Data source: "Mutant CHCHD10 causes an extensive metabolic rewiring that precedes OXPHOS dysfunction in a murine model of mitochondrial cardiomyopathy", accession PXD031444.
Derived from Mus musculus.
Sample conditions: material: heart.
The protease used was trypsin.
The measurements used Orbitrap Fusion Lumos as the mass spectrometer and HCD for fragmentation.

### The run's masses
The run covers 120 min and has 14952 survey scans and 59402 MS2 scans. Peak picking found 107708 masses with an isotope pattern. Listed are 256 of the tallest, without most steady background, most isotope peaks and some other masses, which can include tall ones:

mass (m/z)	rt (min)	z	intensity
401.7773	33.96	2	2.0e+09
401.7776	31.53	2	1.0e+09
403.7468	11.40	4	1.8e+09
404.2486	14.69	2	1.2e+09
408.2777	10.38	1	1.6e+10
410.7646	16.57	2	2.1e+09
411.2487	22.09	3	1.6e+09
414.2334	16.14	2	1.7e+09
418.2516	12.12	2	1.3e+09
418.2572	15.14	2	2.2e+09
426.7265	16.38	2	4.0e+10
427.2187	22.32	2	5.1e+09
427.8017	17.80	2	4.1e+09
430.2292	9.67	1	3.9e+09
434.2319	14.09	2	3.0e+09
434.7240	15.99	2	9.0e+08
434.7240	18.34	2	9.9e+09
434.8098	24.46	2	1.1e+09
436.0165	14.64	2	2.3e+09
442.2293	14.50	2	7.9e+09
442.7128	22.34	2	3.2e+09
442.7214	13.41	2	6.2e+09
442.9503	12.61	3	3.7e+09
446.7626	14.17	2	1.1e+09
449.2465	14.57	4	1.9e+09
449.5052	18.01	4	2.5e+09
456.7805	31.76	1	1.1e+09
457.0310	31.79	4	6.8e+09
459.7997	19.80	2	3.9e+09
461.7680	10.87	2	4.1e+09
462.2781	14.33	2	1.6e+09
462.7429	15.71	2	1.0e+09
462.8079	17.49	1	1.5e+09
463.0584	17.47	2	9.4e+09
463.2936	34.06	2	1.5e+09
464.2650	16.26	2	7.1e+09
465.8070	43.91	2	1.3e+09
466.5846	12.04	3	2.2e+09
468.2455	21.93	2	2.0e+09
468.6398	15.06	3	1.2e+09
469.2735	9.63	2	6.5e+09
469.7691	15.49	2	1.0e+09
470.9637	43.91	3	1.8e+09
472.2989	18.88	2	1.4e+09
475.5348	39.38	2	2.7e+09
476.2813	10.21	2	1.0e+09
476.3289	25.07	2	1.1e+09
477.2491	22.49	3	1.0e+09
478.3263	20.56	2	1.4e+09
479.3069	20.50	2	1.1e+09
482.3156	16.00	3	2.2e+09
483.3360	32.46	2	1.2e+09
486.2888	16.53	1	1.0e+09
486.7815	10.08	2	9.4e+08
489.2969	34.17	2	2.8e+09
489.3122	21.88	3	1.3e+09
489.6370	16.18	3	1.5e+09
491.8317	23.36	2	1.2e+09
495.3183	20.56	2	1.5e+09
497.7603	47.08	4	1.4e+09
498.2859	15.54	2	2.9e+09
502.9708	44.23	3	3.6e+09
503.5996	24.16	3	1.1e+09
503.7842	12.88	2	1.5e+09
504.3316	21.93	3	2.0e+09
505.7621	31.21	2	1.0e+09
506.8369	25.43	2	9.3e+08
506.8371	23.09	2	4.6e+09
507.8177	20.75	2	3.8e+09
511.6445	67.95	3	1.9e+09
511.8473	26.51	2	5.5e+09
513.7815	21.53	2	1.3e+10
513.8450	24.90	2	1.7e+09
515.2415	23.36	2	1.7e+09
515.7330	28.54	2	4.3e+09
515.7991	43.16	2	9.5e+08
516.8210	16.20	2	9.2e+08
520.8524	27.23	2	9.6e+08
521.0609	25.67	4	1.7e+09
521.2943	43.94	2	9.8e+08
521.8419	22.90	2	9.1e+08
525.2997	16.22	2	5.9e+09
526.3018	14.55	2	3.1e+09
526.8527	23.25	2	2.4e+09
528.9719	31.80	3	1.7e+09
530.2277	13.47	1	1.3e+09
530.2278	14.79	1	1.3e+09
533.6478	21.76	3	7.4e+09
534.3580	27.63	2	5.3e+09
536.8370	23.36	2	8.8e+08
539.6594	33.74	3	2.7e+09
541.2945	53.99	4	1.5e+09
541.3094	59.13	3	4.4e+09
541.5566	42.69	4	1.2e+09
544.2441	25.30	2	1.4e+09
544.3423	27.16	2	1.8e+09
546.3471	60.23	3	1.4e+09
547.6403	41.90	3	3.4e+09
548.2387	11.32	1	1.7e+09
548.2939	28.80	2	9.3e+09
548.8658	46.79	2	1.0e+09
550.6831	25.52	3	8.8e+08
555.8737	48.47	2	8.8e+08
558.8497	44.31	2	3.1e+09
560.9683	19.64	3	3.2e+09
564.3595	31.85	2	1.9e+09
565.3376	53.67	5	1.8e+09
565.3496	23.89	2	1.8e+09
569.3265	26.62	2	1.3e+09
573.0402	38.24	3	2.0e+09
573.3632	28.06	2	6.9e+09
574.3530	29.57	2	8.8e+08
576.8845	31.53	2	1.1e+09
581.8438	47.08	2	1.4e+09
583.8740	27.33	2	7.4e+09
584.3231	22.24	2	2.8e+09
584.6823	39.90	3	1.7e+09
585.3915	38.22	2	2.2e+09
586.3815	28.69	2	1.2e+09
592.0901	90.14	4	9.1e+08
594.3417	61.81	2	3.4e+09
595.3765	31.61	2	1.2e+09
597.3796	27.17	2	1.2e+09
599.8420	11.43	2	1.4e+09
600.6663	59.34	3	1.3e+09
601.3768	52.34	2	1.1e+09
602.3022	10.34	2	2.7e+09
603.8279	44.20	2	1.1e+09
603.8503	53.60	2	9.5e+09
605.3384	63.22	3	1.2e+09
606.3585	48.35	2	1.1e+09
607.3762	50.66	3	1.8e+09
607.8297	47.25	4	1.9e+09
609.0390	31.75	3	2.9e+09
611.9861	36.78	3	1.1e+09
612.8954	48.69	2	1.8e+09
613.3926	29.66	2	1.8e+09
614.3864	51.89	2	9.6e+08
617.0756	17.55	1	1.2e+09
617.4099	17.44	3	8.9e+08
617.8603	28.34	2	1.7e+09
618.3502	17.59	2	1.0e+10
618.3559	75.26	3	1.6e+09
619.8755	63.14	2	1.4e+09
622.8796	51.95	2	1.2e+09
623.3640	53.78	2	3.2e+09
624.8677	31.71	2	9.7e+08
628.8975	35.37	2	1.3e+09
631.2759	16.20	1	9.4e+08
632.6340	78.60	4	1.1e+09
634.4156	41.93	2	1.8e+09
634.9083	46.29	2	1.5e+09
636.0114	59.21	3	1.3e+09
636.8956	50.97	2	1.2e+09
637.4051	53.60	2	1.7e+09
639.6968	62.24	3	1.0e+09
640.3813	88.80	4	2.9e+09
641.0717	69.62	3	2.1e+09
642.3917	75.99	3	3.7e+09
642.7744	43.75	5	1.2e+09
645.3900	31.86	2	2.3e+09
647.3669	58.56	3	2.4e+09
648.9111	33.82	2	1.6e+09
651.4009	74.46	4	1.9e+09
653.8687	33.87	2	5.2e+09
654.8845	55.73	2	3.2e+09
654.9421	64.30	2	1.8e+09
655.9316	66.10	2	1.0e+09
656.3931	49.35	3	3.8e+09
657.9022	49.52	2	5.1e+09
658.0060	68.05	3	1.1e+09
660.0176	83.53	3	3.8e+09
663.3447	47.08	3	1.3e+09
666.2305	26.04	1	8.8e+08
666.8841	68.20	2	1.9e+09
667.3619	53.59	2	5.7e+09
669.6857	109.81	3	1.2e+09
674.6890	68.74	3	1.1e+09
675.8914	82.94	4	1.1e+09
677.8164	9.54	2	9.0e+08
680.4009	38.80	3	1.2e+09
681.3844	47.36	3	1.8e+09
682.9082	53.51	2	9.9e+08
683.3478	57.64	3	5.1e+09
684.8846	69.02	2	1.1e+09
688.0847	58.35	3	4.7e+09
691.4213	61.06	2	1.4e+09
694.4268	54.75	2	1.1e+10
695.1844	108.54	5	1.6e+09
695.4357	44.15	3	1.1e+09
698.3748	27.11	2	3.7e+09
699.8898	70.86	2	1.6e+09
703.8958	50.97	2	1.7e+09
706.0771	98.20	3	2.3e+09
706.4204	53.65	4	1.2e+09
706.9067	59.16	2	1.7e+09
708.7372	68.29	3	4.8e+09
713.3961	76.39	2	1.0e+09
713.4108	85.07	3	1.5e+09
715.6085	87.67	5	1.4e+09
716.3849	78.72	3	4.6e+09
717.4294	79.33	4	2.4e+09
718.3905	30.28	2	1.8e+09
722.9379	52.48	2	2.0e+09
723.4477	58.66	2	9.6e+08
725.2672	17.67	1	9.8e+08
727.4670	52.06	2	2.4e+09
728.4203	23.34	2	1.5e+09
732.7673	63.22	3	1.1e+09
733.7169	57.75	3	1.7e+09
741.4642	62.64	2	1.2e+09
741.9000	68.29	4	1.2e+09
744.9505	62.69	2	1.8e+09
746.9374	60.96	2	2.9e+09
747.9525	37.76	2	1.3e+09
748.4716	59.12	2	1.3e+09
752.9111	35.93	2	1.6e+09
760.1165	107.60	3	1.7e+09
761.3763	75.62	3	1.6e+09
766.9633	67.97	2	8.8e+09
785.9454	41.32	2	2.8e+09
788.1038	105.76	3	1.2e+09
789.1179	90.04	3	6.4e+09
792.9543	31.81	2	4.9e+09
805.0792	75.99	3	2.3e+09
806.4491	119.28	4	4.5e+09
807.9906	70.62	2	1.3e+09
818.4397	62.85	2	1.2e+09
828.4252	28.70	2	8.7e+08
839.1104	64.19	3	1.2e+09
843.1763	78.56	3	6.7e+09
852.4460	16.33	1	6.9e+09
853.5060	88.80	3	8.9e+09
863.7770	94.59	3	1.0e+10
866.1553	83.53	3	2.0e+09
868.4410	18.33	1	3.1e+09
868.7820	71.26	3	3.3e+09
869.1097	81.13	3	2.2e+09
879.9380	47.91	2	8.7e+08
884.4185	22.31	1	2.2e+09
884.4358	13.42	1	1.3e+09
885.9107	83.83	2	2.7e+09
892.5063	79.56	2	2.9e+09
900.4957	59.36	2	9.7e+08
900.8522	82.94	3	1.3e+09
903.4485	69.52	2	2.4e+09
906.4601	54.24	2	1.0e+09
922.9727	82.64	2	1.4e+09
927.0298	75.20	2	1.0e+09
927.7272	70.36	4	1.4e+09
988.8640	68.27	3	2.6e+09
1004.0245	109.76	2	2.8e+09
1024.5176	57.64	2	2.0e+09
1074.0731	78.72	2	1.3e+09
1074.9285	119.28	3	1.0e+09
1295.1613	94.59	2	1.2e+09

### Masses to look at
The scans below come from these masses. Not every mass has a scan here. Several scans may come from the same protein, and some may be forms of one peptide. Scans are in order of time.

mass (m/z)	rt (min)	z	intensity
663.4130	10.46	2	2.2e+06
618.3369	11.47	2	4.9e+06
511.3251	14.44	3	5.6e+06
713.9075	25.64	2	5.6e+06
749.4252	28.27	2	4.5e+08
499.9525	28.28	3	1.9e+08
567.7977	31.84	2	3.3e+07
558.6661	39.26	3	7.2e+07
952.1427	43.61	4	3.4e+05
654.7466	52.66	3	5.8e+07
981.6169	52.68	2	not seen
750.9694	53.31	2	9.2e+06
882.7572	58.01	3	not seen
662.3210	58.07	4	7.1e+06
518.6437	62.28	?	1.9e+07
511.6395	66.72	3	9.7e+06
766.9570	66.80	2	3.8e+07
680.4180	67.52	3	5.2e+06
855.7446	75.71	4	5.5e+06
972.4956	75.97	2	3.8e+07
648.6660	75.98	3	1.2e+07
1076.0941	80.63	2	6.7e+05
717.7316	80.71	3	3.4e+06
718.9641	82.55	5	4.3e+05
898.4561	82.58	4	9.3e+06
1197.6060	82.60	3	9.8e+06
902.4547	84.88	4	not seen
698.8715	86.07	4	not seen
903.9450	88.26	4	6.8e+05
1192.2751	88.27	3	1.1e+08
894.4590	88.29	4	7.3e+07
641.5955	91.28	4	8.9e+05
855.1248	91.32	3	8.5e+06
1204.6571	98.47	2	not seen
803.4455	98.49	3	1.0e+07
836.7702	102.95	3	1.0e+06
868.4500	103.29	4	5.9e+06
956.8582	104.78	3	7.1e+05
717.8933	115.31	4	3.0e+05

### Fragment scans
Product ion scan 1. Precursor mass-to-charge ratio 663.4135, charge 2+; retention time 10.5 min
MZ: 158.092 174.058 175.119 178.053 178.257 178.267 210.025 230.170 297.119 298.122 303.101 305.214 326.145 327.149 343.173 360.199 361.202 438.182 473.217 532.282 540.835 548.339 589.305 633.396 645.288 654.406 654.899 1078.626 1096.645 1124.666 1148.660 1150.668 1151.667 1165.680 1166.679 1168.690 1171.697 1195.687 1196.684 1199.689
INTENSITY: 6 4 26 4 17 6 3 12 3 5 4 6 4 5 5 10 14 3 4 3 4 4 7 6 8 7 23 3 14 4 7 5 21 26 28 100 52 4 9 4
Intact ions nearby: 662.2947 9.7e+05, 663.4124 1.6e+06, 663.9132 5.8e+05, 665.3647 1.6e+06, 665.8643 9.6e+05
Proposed sequence: (+304.21)-K(+304.21)GTANAR (near certain)
Fragment matches:
y1-17 158.092
y1 175.119
whole tag 305.214
y3-17 343.173
y3 360.199
y5 532.282
b5(2+) 540.835
y6 589.305
p-18(2+) 654.406
p-17(2+) 654.899

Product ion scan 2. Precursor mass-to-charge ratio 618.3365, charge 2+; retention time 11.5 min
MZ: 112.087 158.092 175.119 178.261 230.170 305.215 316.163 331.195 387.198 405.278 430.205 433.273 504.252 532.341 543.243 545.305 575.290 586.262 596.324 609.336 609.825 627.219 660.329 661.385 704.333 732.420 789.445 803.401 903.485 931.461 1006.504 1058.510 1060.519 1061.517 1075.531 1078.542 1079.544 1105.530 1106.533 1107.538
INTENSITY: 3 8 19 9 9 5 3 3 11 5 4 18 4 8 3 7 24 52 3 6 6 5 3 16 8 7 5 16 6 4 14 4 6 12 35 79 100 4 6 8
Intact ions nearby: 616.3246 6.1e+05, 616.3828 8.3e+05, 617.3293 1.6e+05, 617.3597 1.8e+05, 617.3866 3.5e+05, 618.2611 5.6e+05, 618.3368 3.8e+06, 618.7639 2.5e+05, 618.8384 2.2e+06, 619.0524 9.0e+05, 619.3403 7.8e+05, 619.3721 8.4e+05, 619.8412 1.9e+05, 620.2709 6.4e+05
Proposed sequence: (+304.21)-QVEAGNTGR (near certain)
Fragment matches:
Imm-R-17 112.087
y1-17 158.092
y1 175.119
whole tag 305.215
y3-17 316.163
a1 405.278
y4-17 430.205
b1 433.273
y5 504.252
b2 532.341
y6 575.290
p-18(2+) 609.336
p-17(2+) 609.825
b3 661.385
y7 704.333
b4 732.420
b5 789.445
y8 803.401
b6 903.485

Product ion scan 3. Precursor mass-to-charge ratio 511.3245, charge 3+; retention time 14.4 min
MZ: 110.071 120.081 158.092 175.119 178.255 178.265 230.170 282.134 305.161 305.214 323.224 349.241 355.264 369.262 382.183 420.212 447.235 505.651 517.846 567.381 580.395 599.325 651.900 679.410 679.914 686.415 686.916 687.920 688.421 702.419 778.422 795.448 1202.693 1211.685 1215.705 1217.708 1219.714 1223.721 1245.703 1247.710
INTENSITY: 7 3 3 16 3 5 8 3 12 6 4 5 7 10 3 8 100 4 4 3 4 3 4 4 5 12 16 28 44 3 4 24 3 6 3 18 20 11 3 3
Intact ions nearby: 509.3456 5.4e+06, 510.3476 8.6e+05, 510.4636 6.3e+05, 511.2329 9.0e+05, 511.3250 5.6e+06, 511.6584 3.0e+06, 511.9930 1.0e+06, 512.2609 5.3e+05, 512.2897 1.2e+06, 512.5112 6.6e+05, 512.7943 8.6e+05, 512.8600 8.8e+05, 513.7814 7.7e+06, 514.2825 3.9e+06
Proposed sequence: (+304.21)-K(+304.21)PVTVHSR (near certain)
Fragment matches:
Imm-H 110.071
y1-17 158.092
y1 175.119
whole tag 305.214
b1(2+) 369.262
y3-17 382.183
p-17(3+) 505.651
b4(2+) 517.846
b5(2+) 567.381
y5 599.325
y7-17 778.422
y7 795.448

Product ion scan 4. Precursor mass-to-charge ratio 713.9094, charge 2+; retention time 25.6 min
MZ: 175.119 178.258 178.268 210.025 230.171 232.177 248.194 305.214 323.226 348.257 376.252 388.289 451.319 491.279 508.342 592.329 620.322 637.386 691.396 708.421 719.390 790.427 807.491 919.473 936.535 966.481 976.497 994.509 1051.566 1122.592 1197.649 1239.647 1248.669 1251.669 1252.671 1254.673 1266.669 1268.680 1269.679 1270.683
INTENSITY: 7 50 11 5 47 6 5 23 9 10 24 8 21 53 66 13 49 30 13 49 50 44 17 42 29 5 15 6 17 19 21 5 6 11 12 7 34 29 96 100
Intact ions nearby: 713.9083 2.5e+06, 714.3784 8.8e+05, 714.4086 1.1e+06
Proposed sequence: (+304.21)-ADEVAEGK(+304.21) (near certain)
Fragment matches:
whole tag 305.214
a1 348.257
b1 376.252
y1 451.319
b2 491.279
y2 508.342
a3 592.329
b3 620.322
y3 637.386
y4-17 691.396
y4 708.421
b4 719.390
b5 790.427
y5 807.491
b6 919.473
y6 936.535
b7 976.497
y7 1051.566

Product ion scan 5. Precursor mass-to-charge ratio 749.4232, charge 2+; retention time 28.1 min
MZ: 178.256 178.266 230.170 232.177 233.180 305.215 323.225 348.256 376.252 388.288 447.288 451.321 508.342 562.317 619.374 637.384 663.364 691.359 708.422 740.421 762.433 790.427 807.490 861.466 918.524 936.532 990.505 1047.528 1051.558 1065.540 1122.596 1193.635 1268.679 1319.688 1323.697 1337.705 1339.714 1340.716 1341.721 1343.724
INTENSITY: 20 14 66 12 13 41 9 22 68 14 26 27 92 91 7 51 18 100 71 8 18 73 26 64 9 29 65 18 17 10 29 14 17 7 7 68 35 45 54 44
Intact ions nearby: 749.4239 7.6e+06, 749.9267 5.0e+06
Relative to scan 4, the neutral mass is about 71.03 Da heavier. Shared peaks include scan 4's b1, y1, y2, y3, y4, y5, y6 and y7. Moved by the same mass: scan 4's b2 to 562.317 (b3 here), b3 to 691.359 (b4 here), b4 to 790.427 (b5 here), b5 to 861.466 (b6 here), b6 to 990.505 (b7 here).
Proposed sequence: (+304.21)-AADEVAEGK(+304.21) (near certain)
Fragment matches:
whole tag 305.215
a1 348.256
b1 376.252
b2 447.288
y1 451.321
y2 508.342
b3 562.317
y3-18 619.374
y3 637.384
a4 663.364
b4 691.359
y4 708.422
p-18(2+) 740.421
a5 762.433
b5 790.427
y5 807.490
b6 861.466
y6-18 918.524
y6 936.532
b7 990.505
b8 1047.528
y7 1051.558
y8 1122.596

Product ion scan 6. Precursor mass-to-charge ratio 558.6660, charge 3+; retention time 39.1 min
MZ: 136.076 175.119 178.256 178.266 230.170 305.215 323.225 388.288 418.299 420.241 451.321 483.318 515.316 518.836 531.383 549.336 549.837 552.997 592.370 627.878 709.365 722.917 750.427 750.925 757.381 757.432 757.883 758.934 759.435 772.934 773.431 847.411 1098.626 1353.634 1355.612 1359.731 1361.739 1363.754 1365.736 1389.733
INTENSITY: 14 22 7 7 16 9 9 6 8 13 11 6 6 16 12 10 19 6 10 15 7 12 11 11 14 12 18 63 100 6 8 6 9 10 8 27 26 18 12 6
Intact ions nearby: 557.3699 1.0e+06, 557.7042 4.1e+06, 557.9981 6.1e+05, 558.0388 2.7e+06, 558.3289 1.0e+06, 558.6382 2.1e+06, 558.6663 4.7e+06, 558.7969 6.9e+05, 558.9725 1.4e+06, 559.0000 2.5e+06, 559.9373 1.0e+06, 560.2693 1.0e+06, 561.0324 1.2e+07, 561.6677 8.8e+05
Proposed sequence: (+304.21)-DK(+304.21)LAFTQSR (near certain)
Fragment matches:
y1 175.119
whole tag 305.215
b1 420.241
b3(2+) 483.318
b4(2+) 518.836
b5(2+) 592.370
y8(2+) 627.878
y6 709.365

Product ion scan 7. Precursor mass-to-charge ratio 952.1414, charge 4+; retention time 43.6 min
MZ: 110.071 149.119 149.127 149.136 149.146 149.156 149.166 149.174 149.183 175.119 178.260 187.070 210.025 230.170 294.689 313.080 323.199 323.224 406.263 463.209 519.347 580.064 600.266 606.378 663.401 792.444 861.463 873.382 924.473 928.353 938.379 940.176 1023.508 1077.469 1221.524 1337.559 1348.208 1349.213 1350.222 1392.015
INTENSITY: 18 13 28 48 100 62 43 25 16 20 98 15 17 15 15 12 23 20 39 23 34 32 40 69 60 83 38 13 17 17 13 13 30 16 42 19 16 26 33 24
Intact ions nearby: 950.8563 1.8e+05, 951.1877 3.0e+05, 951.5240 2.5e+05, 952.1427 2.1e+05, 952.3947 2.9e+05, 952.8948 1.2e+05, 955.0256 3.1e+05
Proposed sequence: (+304.21)-TLSGEC(+57.02)APC(+57.02)DC(+57.02)N(+0.98)GNSHEC(+57.02)LDGSGFC(+57.02)LHC(+57.02)QR with an M+2 precursor (likely) or (+304.21)-TLSGEC(+57.02)APC(+57.02)DC(+57.02)NGN(+0.98)SHEC(+57.02)LDGSGFC(+57.02)LHC(+57.02)QR with an M+2 precursor (long shot)
Fragment matches for the leading candidate:
Imm-H 110.071
y1 175.119
b1 406.263
y3 463.209
b2 519.347
y4 600.266
b3 606.378
b4 663.401
b5 792.444
y6 873.382
y15(2+) 938.379
b7 1023.508
y8 1077.469
y10 1221.524

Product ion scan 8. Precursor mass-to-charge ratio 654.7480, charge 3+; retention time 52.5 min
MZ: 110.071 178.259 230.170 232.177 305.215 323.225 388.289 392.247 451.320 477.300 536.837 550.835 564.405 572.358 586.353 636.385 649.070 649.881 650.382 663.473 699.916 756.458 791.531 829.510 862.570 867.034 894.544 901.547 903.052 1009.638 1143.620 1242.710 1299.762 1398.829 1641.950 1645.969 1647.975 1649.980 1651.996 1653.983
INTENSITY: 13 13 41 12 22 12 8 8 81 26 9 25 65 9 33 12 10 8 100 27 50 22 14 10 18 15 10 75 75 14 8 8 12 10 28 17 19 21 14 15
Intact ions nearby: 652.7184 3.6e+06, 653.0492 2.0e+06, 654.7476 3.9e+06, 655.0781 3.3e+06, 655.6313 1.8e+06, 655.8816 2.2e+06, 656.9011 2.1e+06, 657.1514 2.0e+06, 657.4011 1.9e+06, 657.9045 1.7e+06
Proposed sequence: (+304.21)-SK(+304.21)EFAQVIK(+304.21) (near certain)
Fragment matches:
whole tag 305.215
b1 392.247
y1 451.320
b3(2+) 477.300
b4(2+) 550.835
y2 564.405
b5(2+) 586.353
p-17(3+) 649.070
b6(2+) 650.382
y3 663.473
b7(2+) 699.916
b8(2+) 756.458
y4 791.531
y5 862.570
y6 1009.638
b6 1299.762
b7 1398.829

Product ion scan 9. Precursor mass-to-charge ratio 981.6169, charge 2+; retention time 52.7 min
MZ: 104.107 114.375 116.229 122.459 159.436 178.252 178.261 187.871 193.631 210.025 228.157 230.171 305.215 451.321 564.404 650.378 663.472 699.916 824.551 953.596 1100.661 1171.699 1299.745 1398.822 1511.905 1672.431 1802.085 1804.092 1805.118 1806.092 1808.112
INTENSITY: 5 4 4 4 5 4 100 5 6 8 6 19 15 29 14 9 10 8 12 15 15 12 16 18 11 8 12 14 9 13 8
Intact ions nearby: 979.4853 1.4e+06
Same neutral mass as scan 8, in a different charge state and at about the same time. The peaks in common include scan 8's b6, b6(2+), b7, b7(2+), y1, y2 and y3.
Proposed sequence: (+304.21)-SK(+304.21)EFAQVIK(+304.21) (near certain)
Fragment matches:
whole tag 305.215
y1 451.321
y2 564.404
b6(2+) 650.378
y3 663.472
b7(2+) 699.916
b2 824.551
b3 953.596
b4 1100.661
b5 1171.699
b6 1299.745
b7 1398.822
b8 1511.905

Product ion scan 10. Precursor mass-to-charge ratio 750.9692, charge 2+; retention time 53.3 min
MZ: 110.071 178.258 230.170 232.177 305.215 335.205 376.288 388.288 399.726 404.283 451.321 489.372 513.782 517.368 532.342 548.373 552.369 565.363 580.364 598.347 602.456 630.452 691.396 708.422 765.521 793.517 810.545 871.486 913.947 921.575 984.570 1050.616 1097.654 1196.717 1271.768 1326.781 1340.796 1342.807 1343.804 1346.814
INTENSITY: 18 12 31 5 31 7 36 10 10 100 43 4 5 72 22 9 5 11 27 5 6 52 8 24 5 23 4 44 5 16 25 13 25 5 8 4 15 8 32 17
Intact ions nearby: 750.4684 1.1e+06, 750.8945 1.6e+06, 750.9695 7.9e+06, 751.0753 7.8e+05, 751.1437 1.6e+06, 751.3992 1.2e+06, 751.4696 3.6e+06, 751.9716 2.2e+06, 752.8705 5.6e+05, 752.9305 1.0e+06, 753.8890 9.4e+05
Proposed sequence: (+304.21)-VIIYQEK(+304.21) (near certain)
Fragment matches:
whole tag 305.215
a1 376.288
b1 404.283
y1 451.321
a2 489.372
b2 517.368
y2 580.364
a3 602.456
b3 630.452
y3-17 691.396
y3 708.422
a4 765.521
b4 793.517
y4 871.486
b5 921.575
y5 984.570
b6 1050.616
y6 1097.654

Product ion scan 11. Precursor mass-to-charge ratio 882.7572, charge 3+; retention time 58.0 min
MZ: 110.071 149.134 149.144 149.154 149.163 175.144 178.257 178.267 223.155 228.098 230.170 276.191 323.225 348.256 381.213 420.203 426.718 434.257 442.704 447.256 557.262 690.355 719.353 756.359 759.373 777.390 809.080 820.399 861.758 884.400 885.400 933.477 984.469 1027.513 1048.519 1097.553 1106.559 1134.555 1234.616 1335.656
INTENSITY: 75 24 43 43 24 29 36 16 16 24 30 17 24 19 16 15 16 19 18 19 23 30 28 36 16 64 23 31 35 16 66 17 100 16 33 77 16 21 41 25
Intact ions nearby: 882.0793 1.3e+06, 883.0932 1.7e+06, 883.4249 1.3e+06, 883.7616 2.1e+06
Proposed sequence: (+304.21)-ESM(+15.99)DTIDQATHLVEQAHNMR (near certain)
Fragment matches:
Imm-H 110.071
y3 420.203
b1 434.257
y4 557.262
b4-64 719.353
y6 756.359
y13-17(2+) 759.373
b5-64 820.399
b5 884.400
y7 885.400
y8 984.469
b7-64 1048.519
y9 1097.553
y10 1234.616
y11 1335.656

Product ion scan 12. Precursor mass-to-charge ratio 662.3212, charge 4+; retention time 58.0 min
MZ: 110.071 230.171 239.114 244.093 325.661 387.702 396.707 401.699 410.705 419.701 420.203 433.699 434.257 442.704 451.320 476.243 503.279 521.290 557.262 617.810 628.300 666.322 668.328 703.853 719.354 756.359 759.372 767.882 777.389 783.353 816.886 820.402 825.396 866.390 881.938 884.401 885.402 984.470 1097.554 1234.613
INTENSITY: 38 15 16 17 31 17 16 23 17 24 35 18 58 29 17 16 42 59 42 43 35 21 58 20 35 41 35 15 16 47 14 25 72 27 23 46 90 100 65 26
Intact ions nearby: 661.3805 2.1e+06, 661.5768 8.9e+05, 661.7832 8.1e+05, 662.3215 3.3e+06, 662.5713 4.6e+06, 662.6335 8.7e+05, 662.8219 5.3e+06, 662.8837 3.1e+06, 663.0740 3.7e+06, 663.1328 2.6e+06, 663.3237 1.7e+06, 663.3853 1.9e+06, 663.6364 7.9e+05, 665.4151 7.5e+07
Same neutral mass as scan 11, at another charge and at about the same time. Shared peaks include scan 11's b5, y3, y4, y6, y7, y8, y9 and y10.
Proposed sequence: (+304.21)-ESM(+15.99)DTIDQATHLVEQAHNMR (near certain)
Fragment matches:
Imm-H 110.071
int. TH 239.114
int. DQ 244.093
y3 420.203
b1 434.257
b2-18 503.279
b2 521.290
y4 557.262
y10(2+) 617.810
y5 628.300
b3 668.328
y12(2+) 703.853
b4-64 719.354
y6 756.359
y13-17(2+) 759.372
y13(2+) 767.882
b4 783.353
y14-17(2+) 816.886
b5-64 820.402
y14(2+) 825.396
b5-18 866.390
y15(2+) 881.938
b5 884.401
y7 885.402
y8 984.470
y9 1097.554
y10 1234.613

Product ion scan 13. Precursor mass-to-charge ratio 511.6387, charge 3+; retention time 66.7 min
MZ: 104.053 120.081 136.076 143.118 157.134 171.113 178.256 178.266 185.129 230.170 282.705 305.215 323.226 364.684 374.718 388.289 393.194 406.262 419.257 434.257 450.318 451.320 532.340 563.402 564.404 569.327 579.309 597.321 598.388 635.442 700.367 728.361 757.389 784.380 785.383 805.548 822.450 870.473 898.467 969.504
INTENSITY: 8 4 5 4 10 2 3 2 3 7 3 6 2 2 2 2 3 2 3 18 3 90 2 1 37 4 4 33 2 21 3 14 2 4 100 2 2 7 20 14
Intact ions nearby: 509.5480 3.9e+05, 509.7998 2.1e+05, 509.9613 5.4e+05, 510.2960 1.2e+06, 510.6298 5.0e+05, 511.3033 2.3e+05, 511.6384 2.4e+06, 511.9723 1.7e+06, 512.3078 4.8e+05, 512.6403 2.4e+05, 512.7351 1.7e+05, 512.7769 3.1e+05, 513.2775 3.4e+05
Proposed sequence: (+304.21)-EYMGLAIK(+304.21) (near certain)
Fragment matches:
Imm-M 104.053
Imm-Y 136.076
int. GL-28 143.118
int. LA-28 157.134
int. GL 171.113
int. LA 185.129
y2(2+) 282.705
whole tag 305.215
a1 406.262
b1 434.257
y1 451.320
y2 564.404
a2 569.327
b2-18 579.309
b2 597.321
y3 635.442
a3 700.367
b3 728.361
a4 757.389
b4 785.383
y5 805.548
a5 870.473
b5 898.467
b6 969.504

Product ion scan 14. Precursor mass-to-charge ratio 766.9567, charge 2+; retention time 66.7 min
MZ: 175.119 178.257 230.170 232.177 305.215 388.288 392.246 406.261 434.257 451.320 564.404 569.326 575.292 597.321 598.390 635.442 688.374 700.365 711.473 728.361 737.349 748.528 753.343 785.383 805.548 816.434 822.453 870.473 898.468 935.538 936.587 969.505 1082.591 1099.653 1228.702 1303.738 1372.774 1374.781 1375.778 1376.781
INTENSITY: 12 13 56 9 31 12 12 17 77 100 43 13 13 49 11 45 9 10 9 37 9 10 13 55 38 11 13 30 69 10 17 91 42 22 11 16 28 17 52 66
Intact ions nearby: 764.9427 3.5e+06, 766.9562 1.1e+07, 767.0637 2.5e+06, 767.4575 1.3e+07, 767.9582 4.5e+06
The same neutral mass as scan 13, in a different charge state and at about the same time. The peaks in common include scan 13's b3, b4, b5, b6, y1, y2, y3 and y5.
Proposed sequence: (+304.21)-EYMGLAIK(+304.21) (near certain)
Fragment matches:
whole tag 305.215
a1 406.261
b1 434.257
y1 451.320
y2 564.404
a2 569.326
b2 597.321
y3 635.442
a3 700.365
b3 728.361
y4 748.528
b4 785.383
y5 805.548
a5 870.473
b5 898.468
y6 936.587
b6 969.505
b7 1082.591
y7 1099.653

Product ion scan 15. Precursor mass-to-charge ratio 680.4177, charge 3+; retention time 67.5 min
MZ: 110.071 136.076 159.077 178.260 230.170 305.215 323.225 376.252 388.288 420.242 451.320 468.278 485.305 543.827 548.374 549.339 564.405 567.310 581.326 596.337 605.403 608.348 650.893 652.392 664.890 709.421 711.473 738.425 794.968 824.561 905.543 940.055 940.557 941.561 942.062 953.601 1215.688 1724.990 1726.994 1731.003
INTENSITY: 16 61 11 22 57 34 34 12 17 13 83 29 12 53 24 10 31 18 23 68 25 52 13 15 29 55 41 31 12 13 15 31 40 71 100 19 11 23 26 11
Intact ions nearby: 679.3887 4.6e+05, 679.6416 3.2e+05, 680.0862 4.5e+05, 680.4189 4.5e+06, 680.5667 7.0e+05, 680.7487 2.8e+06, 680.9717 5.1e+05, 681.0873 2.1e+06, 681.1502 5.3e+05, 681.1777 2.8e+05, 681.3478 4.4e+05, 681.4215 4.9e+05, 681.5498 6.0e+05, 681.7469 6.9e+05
Proposed sequence: (+304.21)-AK(+304.21)YDEIFLK(+304.21) (near certain)
Fragment matches:
Imm-Y 136.076
whole tag 305.215
b1 376.252
y1 451.320
b4(2+) 543.827
y2 564.405
b5(2+) 608.348
b6(2+) 664.890
y3 711.473
b7(2+) 738.425
b8(2+) 794.968
y4 824.561
y5 953.601
b5 1215.688

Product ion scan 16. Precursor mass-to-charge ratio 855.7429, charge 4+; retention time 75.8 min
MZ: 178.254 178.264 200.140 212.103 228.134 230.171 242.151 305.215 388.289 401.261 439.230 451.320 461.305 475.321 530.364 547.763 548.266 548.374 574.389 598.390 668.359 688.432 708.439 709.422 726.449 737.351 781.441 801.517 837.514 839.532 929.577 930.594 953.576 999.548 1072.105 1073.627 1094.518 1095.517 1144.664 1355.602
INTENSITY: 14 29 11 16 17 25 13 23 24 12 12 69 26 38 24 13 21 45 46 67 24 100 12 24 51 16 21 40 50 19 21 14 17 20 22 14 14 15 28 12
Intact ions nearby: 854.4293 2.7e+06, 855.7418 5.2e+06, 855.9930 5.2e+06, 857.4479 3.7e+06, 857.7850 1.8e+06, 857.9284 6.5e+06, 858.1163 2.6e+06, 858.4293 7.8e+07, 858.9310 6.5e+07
Proposed sequence: (+304.21)-GLVNLQSGAPK(+304.21)PEENPNLNIQFK(+304.21) (near certain)
Fragment matches:
int. NL-28 200.140
int. NP 212.103
int. NL 228.134
int. LQ 242.151
whole tag 305.215
int. NPNL 439.230
y1 451.320
b2 475.321
int. PK(+304.21) 530.364
b3 574.389
y2 598.390
b4 688.432
y3-18 708.439
y3-17 709.422
y3 726.449
b5 801.517
b11(2+) 837.514
y4 839.532
b6 929.577
y5 953.576
int. PK(+304.21)PEEN 999.548
b15(2+) 1072.105
b8 1073.627
b9 1144.664

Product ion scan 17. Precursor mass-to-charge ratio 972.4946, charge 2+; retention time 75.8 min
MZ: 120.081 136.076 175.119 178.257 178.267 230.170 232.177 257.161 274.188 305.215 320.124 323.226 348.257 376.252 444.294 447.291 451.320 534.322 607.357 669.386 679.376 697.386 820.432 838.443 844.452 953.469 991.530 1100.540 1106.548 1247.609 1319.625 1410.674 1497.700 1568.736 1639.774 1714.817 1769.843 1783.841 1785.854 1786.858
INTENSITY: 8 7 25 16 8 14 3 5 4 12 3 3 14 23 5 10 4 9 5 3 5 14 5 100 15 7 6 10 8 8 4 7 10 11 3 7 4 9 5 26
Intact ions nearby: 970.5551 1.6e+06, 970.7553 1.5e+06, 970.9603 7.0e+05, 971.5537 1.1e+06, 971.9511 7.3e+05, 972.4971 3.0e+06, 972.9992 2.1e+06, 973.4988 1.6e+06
Proposed sequence: (+304.21)-AASYFFDGSSYAVVR (near certain)
Fragment matches:
Imm-F 120.081
Imm-Y 136.076
y1 175.119
y2-17 257.161
y2 274.188
whole tag 305.215
int. FDG 320.124
a1 348.257
b1 376.252
y4 444.294
b2 447.291
b3 534.322
y5 607.357
a4 669.386
b4-18 679.376
b4 697.386
y8-18 820.432
y8 838.443
b5 844.452
y9 953.469
b6 991.530
y10 1100.540
b7 1106.548
y11 1247.609
b10-18 1319.625
y12 1410.674
y13 1497.700
y14 1568.736

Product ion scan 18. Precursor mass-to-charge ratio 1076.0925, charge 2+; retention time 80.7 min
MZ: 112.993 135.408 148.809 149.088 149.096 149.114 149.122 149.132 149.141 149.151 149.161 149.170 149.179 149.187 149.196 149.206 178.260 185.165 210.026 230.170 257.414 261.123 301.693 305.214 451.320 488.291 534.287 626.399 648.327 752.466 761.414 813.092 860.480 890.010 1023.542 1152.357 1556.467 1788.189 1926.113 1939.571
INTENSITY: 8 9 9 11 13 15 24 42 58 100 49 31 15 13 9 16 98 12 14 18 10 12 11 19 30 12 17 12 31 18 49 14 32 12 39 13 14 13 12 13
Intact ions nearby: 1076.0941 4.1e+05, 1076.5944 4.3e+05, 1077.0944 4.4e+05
Proposed sequence: (+304.21)-NDNLVYVYNLGMK(+304.21) (near certain)
Fragment matches:
whole tag 305.214
y1 451.320
b2 534.287
b3 648.327
y4 752.466
b4 761.414
b5 860.480
b6 1023.542

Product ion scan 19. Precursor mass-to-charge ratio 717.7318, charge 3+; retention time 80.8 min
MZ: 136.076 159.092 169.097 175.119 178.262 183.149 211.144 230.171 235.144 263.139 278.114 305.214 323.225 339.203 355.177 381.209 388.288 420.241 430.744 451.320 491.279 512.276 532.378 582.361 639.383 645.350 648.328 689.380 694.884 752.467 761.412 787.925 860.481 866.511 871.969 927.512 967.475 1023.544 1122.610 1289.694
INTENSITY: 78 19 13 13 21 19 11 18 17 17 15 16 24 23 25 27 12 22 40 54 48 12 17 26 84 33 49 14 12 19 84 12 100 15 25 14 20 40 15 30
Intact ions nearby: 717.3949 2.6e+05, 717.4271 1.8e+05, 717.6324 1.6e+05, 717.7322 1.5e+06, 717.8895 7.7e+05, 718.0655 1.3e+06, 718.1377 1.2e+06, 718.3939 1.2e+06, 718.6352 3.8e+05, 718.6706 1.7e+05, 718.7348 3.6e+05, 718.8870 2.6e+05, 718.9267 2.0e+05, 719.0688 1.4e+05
The same neutral mass as scan 18, in a different charge state and at about the same time. The peaks in common include scan 18's b3, b4, b5, b6, y1 and y4.
Proposed sequence: (+304.21)-NDNLVYVYNLGMK(+304.21) (near certain)
Fragment matches:
Imm-Y 136.076
int. VY-28 235.144
int. VY 263.139
int. YN 278.114
whole tag 305.214
y1 451.320
y2 582.361
y3 639.383
b3 648.328
y4 752.467
b4 761.412
b5 860.481
y5 866.511
b6 1023.544
b7 1122.610

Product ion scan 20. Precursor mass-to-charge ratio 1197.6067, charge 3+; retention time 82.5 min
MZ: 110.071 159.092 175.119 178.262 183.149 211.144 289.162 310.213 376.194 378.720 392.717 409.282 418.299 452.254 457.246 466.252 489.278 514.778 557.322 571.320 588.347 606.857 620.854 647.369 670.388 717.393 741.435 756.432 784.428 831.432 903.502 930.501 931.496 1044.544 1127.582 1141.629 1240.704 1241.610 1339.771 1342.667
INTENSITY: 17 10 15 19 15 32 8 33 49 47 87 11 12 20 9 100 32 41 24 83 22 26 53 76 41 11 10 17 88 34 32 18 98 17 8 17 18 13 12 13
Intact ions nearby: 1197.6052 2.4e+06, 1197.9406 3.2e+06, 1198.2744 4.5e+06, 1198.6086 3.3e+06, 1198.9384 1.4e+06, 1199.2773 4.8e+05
Proposed sequence: (+304.21)-LNDHFPLVVWQTGSGTQTNM(+15.99)NVNEVISNR (near certain)
Fragment matches:
Imm-H 110.071
Imm-W 159.092
y1 175.119
int. PL-28 183.149
int. PL 211.144
y2 289.162
int. PLV 310.213
y3 376.194
b4(2+) 392.717
int. PLVV 409.282
b1 418.299
b5-18(2+) 457.246
b5(2+) 466.252
y4 489.278
b6(2+) 514.778
b7(2+) 571.320
y5 588.347
b8(2+) 620.854
b3 647.369
b9(2+) 670.388
y6 717.393
a4 756.432
b4 784.428
y7 831.432
a5 903.502
y8 930.501
b5 931.496
y9 1044.544
y10-64 1127.582
b7 1141.629
b8 1240.704
b9 1339.771
y12-64 1342.667

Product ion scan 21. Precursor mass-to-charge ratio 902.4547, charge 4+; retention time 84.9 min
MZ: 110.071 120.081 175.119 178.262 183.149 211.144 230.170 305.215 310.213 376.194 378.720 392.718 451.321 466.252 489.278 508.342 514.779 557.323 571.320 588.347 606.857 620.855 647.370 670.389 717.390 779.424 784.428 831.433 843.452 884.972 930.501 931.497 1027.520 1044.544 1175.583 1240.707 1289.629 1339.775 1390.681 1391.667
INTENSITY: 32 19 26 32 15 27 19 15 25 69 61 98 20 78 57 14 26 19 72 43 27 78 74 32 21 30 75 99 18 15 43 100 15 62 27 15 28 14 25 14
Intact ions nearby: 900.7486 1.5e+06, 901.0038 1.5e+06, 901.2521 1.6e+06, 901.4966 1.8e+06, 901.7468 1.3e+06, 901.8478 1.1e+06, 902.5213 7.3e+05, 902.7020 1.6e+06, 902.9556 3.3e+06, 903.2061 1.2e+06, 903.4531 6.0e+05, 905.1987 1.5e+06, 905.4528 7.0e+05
Compared with scan 20, this peptide measures about 15.99 Da heavier. Shared peaks include scan 20's y1, y3, y4, y5, y6, y7, y8 and y9.
Proposed sequence: (+304.21)-LNDHFPLVVW(+31.99)QTGSGTQTNMNVNEVISNR (very likely)
Fragment matches:
Imm-H 110.071
Imm-F 120.081
y1 175.119
int. PL-28 183.149
int. PL 211.144
whole tag 305.215
int. PLV 310.213
y3 376.194
b4(2+) 392.718
b5(2+) 466.252
y4 489.278
b6(2+) 514.779
b7(2+) 571.320
y5 588.347
b8(2+) 620.855
b3 647.370
b9(2+) 670.389
y6 717.390
b10(2+) 779.424
b4 784.428
y7 831.433
b11(2+) 843.452
b12-18(2+) 884.972
y8 930.501
b5 931.497
y9-17 1027.520
y9 1044.544
y10 1175.583
b8 1240.707
y11 1289.629
b9 1339.775
y12 1390.681

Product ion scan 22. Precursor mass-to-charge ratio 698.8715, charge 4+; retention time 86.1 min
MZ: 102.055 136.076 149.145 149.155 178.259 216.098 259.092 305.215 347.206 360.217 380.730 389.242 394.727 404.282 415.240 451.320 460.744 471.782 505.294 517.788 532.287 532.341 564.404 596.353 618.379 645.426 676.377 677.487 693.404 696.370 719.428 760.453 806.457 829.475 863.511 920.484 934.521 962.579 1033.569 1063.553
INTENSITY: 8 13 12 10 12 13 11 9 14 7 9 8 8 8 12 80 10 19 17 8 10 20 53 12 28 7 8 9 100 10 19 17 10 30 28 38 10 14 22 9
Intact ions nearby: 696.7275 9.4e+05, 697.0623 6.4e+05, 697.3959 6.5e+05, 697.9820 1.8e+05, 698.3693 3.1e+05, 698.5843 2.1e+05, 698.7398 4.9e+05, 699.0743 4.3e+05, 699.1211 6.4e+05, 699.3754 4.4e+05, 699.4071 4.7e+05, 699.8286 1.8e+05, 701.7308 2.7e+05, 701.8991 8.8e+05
Proposed sequence: (+304.21)-AEITSQESQISSYEEELLK(+304.21) (near certain)
Fragment matches:
Imm-E 102.055
Imm-Y 136.076
whole tag 305.215
y1 451.320
b2 505.294
y2 564.404
b3 618.379
y3 677.487
b4 719.428
b5 806.457
b6 934.521
b7 1063.553
Further peaks fit a co-eluting peptide: (+304.21)-VQLDC(+57.02)IVVGIPPPQVR/3 at m/z 698.74, with b2 532.341, y5 596.353, b3 645.426, y6 693.404, b4 760.453, y8 863.511, b5 920.484, y9 962.579, b6 1033.569

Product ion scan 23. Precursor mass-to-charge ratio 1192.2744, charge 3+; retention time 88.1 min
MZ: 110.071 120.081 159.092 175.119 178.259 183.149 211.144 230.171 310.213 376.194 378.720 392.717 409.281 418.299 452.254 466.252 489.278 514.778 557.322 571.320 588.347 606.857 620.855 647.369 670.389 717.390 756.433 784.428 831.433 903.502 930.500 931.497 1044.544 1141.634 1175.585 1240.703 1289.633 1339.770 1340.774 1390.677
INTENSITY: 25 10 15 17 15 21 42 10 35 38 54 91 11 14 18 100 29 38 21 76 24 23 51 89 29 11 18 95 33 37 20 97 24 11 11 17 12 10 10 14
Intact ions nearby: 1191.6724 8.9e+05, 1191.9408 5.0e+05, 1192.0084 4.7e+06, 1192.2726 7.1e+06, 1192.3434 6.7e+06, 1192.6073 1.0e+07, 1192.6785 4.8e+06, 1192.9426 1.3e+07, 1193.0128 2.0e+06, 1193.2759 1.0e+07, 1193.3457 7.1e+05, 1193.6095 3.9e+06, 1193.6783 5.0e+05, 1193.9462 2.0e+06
Compared with scan 20, the neutral mass is about 16.00 Da lighter. Recurring here: that scan's y1, y3, y4, y5, y6, y7, y8 and y9.
Proposed sequence: (+304.21)-LNDHFPLVVWQTGSGTQTNMNVNEVISNR (near certain)
Fragment matches:
Imm-H 110.071
Imm-F 120.081
Imm-W 159.092
y1 175.119
int. PL-28 183.149
int. PL 211.144
int. PLV 310.213
y3 376.194
b4(2+) 392.717
int. PLVV 409.281
b1 418.299
b5(2+) 466.252
y4 489.278
b6(2+) 514.778
b7(2+) 571.320
y5 588.347
b8(2+) 620.855
b3 647.369
b9(2+) 670.389
y6 717.390
a4 756.433
b4 784.428
y7 831.433
a5 903.502
y8 930.500
b5 931.497
y9 1044.544
b7 1141.634
y10 1175.585
b8 1240.703
y11 1289.633
b9 1339.770
b9+i 1340.774
y12 1390.677

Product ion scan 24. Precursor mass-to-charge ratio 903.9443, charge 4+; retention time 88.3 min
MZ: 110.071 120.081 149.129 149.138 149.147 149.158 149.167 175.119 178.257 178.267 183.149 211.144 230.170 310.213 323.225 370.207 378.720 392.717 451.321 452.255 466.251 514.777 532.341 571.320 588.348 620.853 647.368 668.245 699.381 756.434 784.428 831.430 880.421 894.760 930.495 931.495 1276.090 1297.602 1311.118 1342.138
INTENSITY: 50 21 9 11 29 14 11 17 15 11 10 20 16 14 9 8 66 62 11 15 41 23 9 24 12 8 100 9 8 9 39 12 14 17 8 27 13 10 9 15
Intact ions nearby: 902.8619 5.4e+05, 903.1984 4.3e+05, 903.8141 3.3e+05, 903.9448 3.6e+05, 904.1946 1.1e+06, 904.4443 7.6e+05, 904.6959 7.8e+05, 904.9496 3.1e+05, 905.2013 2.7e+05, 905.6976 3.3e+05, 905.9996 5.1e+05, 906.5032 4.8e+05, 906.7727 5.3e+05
Proposed sequence: no reliable match

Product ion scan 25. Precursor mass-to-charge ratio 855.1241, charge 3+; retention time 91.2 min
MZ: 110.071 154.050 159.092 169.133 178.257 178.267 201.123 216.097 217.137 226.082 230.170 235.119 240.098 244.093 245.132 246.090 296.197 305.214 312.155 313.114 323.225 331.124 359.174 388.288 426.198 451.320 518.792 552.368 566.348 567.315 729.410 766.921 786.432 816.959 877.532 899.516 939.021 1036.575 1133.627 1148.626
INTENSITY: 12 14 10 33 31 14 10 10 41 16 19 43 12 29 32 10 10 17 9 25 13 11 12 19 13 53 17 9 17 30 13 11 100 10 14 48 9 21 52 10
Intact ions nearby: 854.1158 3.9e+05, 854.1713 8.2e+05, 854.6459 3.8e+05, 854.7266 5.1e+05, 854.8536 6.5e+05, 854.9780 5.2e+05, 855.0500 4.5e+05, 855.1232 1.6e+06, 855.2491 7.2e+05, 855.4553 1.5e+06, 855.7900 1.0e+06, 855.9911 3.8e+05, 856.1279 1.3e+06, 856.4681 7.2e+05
Proposed sequence: LMNESLMLVTALNPHIGYDK(+304.21) (near certain)
Fragment matches:
Imm-H 110.071
int. SL 201.123
int. NE-28 216.097
a2 217.137
int. NE-18 226.082
int. PH 235.119
int. NE 244.093
b2 245.132
int. MN 246.090
whole tag 305.214
int. NES-18 313.114
int. NES 331.124
b3 359.174
y1 451.320
y6(2+) 518.792
y2 566.348
y7(2+) 567.315
y3 729.410
y11(2+) 766.921
y4 786.432
y5 899.516
y6 1036.575
y7 1133.627

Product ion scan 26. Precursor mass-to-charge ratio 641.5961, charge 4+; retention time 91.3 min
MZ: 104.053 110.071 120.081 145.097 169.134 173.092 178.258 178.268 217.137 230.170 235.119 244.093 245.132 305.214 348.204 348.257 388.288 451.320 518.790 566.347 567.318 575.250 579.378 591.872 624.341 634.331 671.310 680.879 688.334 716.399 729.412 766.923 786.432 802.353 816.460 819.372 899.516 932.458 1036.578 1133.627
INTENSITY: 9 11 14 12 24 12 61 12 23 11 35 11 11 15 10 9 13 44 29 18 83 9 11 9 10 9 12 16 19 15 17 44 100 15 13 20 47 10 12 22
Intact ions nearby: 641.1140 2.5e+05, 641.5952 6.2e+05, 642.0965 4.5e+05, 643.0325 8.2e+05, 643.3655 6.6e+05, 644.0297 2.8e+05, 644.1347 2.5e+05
The same neutral mass as scan 25, at another charge and at about the same time. Recurring here: scan 25's y3, y4, y5, y6, y6(2+), y7, y7(2+) and y11(2+).
Proposed sequence: LMNESLMLVTALNPHIGYDK(+304.21) (near certain)
Fragment matches:
Imm-M 104.053
Imm-H 110.071
int. TA-28 145.097
int. TA 173.092
a2 217.137
int. PH 235.119
int. NE 244.093
b2 245.132
whole tag 305.214
int. PHI 348.204
y1 451.320
y6(2+) 518.790
y2 566.347
y7(2+) 567.318
b5 575.250
y8(2+) 624.341
b6-17 671.310
y9(2+) 680.879
b6 688.334
y10(2+) 716.399
y3 729.412
y11(2+) 766.923
y4 786.432
b7-17 802.353
y12(2+) 816.460
b7 819.372
y5 899.516
b8 932.458
y6 1036.578
y7 1133.627

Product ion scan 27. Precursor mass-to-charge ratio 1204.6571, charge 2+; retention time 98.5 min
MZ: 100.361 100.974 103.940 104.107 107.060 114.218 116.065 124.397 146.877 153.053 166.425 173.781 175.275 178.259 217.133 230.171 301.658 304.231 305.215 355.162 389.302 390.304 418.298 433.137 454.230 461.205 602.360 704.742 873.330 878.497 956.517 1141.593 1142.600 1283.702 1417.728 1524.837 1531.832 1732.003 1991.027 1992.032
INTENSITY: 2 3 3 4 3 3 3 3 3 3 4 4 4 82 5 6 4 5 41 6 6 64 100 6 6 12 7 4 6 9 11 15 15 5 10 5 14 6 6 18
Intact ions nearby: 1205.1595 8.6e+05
Proposed sequence: (+304.21)-IPFTDIYIGGAPQEVLQSR (very likely)
Fragment matches:
whole tag 305.215
int. PQE 355.162
a1 390.304
b1 418.298
int. PQEV 454.230
int. PFTD 461.205
y5 602.360
b5 878.497
y8 956.517
y11 1141.593
y11+i 1142.600
y13 1417.728
b12-18 1531.832
y18 1991.027

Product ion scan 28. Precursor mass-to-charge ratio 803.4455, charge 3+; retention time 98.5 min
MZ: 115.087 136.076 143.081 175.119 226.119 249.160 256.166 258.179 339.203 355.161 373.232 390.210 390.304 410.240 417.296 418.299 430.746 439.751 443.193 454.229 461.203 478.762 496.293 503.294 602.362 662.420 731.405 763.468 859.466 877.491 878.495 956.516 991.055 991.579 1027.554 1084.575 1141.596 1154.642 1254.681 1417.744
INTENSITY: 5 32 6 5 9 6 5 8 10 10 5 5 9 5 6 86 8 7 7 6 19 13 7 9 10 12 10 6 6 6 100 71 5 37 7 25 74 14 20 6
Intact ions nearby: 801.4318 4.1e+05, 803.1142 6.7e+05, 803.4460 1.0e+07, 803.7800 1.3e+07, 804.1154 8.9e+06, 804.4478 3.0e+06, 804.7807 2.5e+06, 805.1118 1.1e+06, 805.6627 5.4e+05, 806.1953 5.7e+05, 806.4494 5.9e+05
Same neutral mass as scan 27, in a different charge state and at about the same time. Recurring here: scan 27's b1, b5, y5, y8, y11 and y13.
Proposed sequence: (+304.21)-IPFTDIYIGGAPQEVLQSR (near certain)
Fragment matches:
Imm-Y 136.076
y1 175.119
int. PQ 226.119
int. PQE 355.161
y3 390.210
a1 390.304
b1 418.299
int. PQEV 454.229
int. PFTD 461.203
y8(2+) 478.762
y4 503.294
y5 602.362
b3 662.420
y6 731.405
b4 763.468
y7 859.466
b5 878.495
y8 956.516
b6 991.579
y9 1027.554
y10 1084.575
y11 1141.596
b7 1154.642
y12 1254.681
y13 1417.744

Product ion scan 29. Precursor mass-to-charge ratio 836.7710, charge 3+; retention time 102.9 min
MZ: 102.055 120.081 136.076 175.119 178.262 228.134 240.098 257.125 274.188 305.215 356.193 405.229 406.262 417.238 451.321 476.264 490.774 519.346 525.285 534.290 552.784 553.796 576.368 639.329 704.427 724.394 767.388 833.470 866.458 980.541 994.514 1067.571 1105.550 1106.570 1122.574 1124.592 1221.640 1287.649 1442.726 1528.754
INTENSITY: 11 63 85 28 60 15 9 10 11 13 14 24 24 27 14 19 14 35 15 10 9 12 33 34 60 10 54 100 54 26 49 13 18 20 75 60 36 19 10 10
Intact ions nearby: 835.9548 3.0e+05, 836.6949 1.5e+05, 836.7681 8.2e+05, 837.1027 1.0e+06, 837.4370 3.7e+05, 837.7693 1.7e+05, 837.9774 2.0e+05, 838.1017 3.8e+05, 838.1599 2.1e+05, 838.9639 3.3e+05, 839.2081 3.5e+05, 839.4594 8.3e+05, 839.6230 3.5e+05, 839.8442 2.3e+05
Proposed sequence: (+304.21)-TLGQEFSGYVQQVQYAMVR (near certain)
Fragment matches:
Imm-E 102.055
Imm-F 120.081
Imm-Y 136.076
y1 175.119
int. VQ 228.134
int. QQ 257.125
y2 274.188
whole tag 305.215
int. VQQ 356.193
y3 405.229
b1 406.262
y4 476.264
b2 519.346
b3 576.368
y5 639.329
b4 704.427
y6 767.388
b5 833.470
y7 866.458
b6 980.541
y8 994.514
b7 1067.571
y9-17 1105.550
y9 1122.574
b8 1124.592
y10 1221.640
b9 1287.649
y13 1528.754

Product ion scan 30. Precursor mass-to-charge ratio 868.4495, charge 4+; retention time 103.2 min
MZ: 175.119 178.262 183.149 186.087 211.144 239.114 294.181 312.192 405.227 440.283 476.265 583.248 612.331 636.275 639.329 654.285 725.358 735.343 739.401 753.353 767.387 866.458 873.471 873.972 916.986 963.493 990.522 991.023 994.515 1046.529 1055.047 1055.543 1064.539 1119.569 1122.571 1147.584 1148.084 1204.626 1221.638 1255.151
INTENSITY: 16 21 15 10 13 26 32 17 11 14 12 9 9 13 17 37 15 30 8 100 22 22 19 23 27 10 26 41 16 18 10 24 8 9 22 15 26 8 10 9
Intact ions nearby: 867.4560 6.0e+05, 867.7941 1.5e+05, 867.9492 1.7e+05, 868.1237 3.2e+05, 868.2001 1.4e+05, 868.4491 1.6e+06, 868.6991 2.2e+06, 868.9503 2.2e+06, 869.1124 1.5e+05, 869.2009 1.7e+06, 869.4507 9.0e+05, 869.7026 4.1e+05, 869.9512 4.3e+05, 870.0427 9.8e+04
Compared with scan 29, the neutral mass is about 962.48 Da heavier. The peaks in common include scan 29's y3, y4, y5, y6, y7, y8, y9 and y10.
Proposed sequence: (+304.21)-THTQDAVPLTLGQEFSGYVQQVQYAMVR (very likely)
Fragment matches:
y1 175.119
int. PLT-18 294.181
int. PLT 312.192
y3 405.227
y4 476.265
y5 639.329
y6 767.387
y7 866.458
b15-17(2+) 963.493
y8 994.515
y9 1122.571
y10-17 1204.626
y10 1221.638

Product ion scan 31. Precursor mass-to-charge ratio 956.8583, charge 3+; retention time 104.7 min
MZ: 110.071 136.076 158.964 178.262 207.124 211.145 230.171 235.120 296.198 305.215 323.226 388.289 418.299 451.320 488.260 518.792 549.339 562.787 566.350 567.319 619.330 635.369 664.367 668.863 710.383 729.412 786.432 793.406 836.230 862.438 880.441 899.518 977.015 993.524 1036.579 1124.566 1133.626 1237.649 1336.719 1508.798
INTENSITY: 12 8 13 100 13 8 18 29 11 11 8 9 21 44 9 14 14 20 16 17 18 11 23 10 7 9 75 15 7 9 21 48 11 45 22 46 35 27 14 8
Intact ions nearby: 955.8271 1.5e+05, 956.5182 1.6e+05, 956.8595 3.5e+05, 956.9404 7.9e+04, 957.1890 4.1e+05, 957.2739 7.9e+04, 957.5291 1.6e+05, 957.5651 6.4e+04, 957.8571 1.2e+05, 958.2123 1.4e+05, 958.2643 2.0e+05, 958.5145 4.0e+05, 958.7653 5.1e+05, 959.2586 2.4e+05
Relative to scan 26, the neutral mass is about 305.20 Da heavier. Recurring here: scan 26's y2, y3, y4, y5, y6, y6(2+), y7 and y7(2+). Moved by the same mass: scan 26's b5 to 880.441, b6 to 993.524, b7 to 1124.566, b8 to 1237.649.
Proposed sequence: (+304.21)-LMN(+0.98)ESLMLVTALNPHIGYDK(+304.21) (near certain)
Fragment matches:
Imm-H 110.071
Imm-Y 136.076
int. PH-28 207.124
int. PH 235.120
whole tag 305.215
b1 418.299
y1 451.320
y6(2+) 518.792
b2 549.339
y2 566.350
y7(2+) 567.319
b3 664.367
y3 729.412
y4 786.432
b4 793.406
b5-18 862.438
b5 880.441
y5 899.518
b15-17(2+) 977.015
b6 993.524
y6 1036.579
b7 1124.566
y7 1133.626
b8 1237.649
b9 1336.719
b11 1508.798

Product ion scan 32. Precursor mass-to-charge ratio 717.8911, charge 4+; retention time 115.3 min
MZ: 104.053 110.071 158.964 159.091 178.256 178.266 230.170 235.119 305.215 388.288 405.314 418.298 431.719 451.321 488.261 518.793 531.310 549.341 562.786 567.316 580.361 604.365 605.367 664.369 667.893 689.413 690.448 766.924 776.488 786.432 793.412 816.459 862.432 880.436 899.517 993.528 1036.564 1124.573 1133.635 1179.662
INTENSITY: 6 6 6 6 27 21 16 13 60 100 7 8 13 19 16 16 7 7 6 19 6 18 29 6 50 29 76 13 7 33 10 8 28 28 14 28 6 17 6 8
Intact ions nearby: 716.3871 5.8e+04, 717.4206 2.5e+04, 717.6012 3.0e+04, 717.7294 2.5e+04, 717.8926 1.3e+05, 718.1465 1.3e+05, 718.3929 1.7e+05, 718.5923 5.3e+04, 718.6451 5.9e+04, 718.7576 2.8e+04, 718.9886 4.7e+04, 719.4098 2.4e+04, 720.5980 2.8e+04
The same neutral mass as scan 31, in a different charge state, but 11 min later. The peaks in common include that scan's b7, y1, y4, y5, y6, y6(2+), y7 and y7(2+).
Proposed sequence: (+304.21)-LMN(+0.98)ESLMLVTALNPHIGYDK(+304.21) (near certain)
Fragment matches:
Imm-M 104.053
Imm-H 110.071
whole tag 305.215
b1 418.298
y1 451.321
y6(2+) 518.793
b2 549.341
y7(2+) 567.316
b3 664.369
y11(2+) 766.924
y4 786.432
b4 793.412
y12(2+) 816.459
b5-18 862.432
b5 880.436
y5 899.517
b6 993.528
y6 1036.564
b7 1124.573
y7 1133.635

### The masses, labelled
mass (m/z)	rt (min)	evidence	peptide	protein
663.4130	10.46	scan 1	(+304.21)-K(+304.21)GTANAR	Rpl19
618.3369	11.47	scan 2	(+304.21)-QVEAGNTGR	Eps15
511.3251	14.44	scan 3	(+304.21)-K(+304.21)PVTVHSR	Rpl19
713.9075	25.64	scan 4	(+304.21)-ADEVAEGK(+304.21)	Fh
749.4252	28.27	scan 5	(+304.21)-AADEVAEGK(+304.21)	Fh
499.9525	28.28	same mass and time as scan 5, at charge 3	(+304.21)-AADEVAEGK(+304.21)	Fh
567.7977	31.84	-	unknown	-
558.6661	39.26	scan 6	(+304.21)-DK(+304.21)LAFTQSR	Lama4
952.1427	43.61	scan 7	(+304.21)-TLSGEC(+57.02)APC(+57.02)DC(+57.02)N(+0.98)GNSHEC(+57.02)LDGSGFC(+57.02)LHC(+57.02)QR with an M+2 precursor (uncertain)	Lama4
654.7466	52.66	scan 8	(+304.21)-SK(+304.21)EFAQVIK(+304.21)	Fh
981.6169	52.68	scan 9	(+304.21)-SK(+304.21)EFAQVIK(+304.21)	Fh
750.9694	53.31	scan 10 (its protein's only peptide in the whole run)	(+304.21)-VIIYQEK(+304.21)	Puf60 (rests on one peptide)
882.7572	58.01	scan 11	(+304.21)-ESM(+15.99)DTIDQATHLVEQAHNMR	Lama4
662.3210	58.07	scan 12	(+304.21)-ESM(+15.99)DTIDQATHLVEQAHNMR	Lama4
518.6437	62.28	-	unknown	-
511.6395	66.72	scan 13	(+304.21)-EYMGLAIK(+304.21)	Lama4
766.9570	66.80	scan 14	(+304.21)-EYMGLAIK(+304.21)	Lama4
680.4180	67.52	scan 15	(+304.21)-AK(+304.21)YDEIFLK(+304.21)	Eps15
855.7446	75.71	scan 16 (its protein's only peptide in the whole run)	(+304.21)-GLVNLQSGAPK(+304.21)PEENPNLNIQFK(+304.21)	Ap3m1 (rests on one peptide)
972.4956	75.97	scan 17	(+304.21)-AASYFFDGSSYAVVR	Lama4
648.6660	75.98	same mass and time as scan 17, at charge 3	(+304.21)-AASYFFDGSSYAVVR	Lama4
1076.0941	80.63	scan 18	(+304.21)-NDNLVYVYNLGMK(+304.21)	Lama4
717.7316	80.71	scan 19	(+304.21)-NDNLVYVYNLGMK(+304.21)	Lama4
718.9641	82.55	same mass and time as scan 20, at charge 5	(+304.21)-LNDHFPLVVWQTGSGTQTNM(+15.99)NVNEVISNR	Fh
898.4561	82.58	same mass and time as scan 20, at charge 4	(+304.21)-LNDHFPLVVWQTGSGTQTNM(+15.99)NVNEVISNR	Fh
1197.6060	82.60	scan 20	(+304.21)-LNDHFPLVVWQTGSGTQTNM(+15.99)NVNEVISNR	Fh
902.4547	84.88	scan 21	(+304.21)-LNDHFPLVVW(+31.99)QTGSGTQTNMNVNEVISNR	Fh
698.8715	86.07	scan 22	(+304.21)-AEITSQESQISSYEEELLK(+304.21)	Eps15
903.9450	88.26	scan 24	unknown	-
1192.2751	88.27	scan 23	(+304.21)-LNDHFPLVVWQTGSGTQTNMNVNEVISNR	Fh
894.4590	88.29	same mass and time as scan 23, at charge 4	(+304.21)-LNDHFPLVVWQTGSGTQTNMNVNEVISNR	Fh
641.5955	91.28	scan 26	LMNESLMLVTALNPHIGYDK(+304.21)	Fh
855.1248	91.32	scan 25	LMNESLMLVTALNPHIGYDK(+304.21)	Fh
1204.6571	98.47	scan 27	(+304.21)-IPFTDIYIGGAPQEVLQSR	Lama4
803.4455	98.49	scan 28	(+304.21)-IPFTDIYIGGAPQEVLQSR	Lama4
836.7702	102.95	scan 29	(+304.21)-TLGQEFSGYVQQVQYAMVR	Fh
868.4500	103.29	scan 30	(+304.21)-THTQDAVPLTLGQEFSGYVQQVQYAMVR	Fh
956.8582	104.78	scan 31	(+304.21)-LMN(+0.98)ESLMLVTALNPHIGYDK(+304.21)	Fh
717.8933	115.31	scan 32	(+304.21)-LMN(+0.98)ESLMLVTALNPHIGYDK(+304.21)	Fh

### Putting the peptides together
- Scans 1 and 3: 2 peptides of Large ribosomal subunit protein eL19 (Rpl19, P84099). These scans cover residues 53-60 and 82-88 of its 196 residues.
- Scans 2, 15 and 22: 3 peptides of Epidermal growth factor receptor substrate 15 (Eps15, P42567). These scans cover residues 25-33, 226-234 and 431-449 of its 897 residues.
- Scans 4, 5, 8, 9, 20, 21, 23, 25, 26, 29, 30, 31 and 32: 7 peptides of Fumarate hydratase, mitochondrial (Fh, P97807). These scans cover residues 120-157, 219-227, 231-258 and 445-464 of its 507 residues.
- Scans 6, 7, 11, 12, 13, 14, 17, 18, 19, 27 and 28: 7 peptides of Laminin subunit alpha-4 (Lama4, P97927). These scans cover residues 74-103, 366-385, 888-908, 1033-1056 and 1163-1181 of its 1816 residues.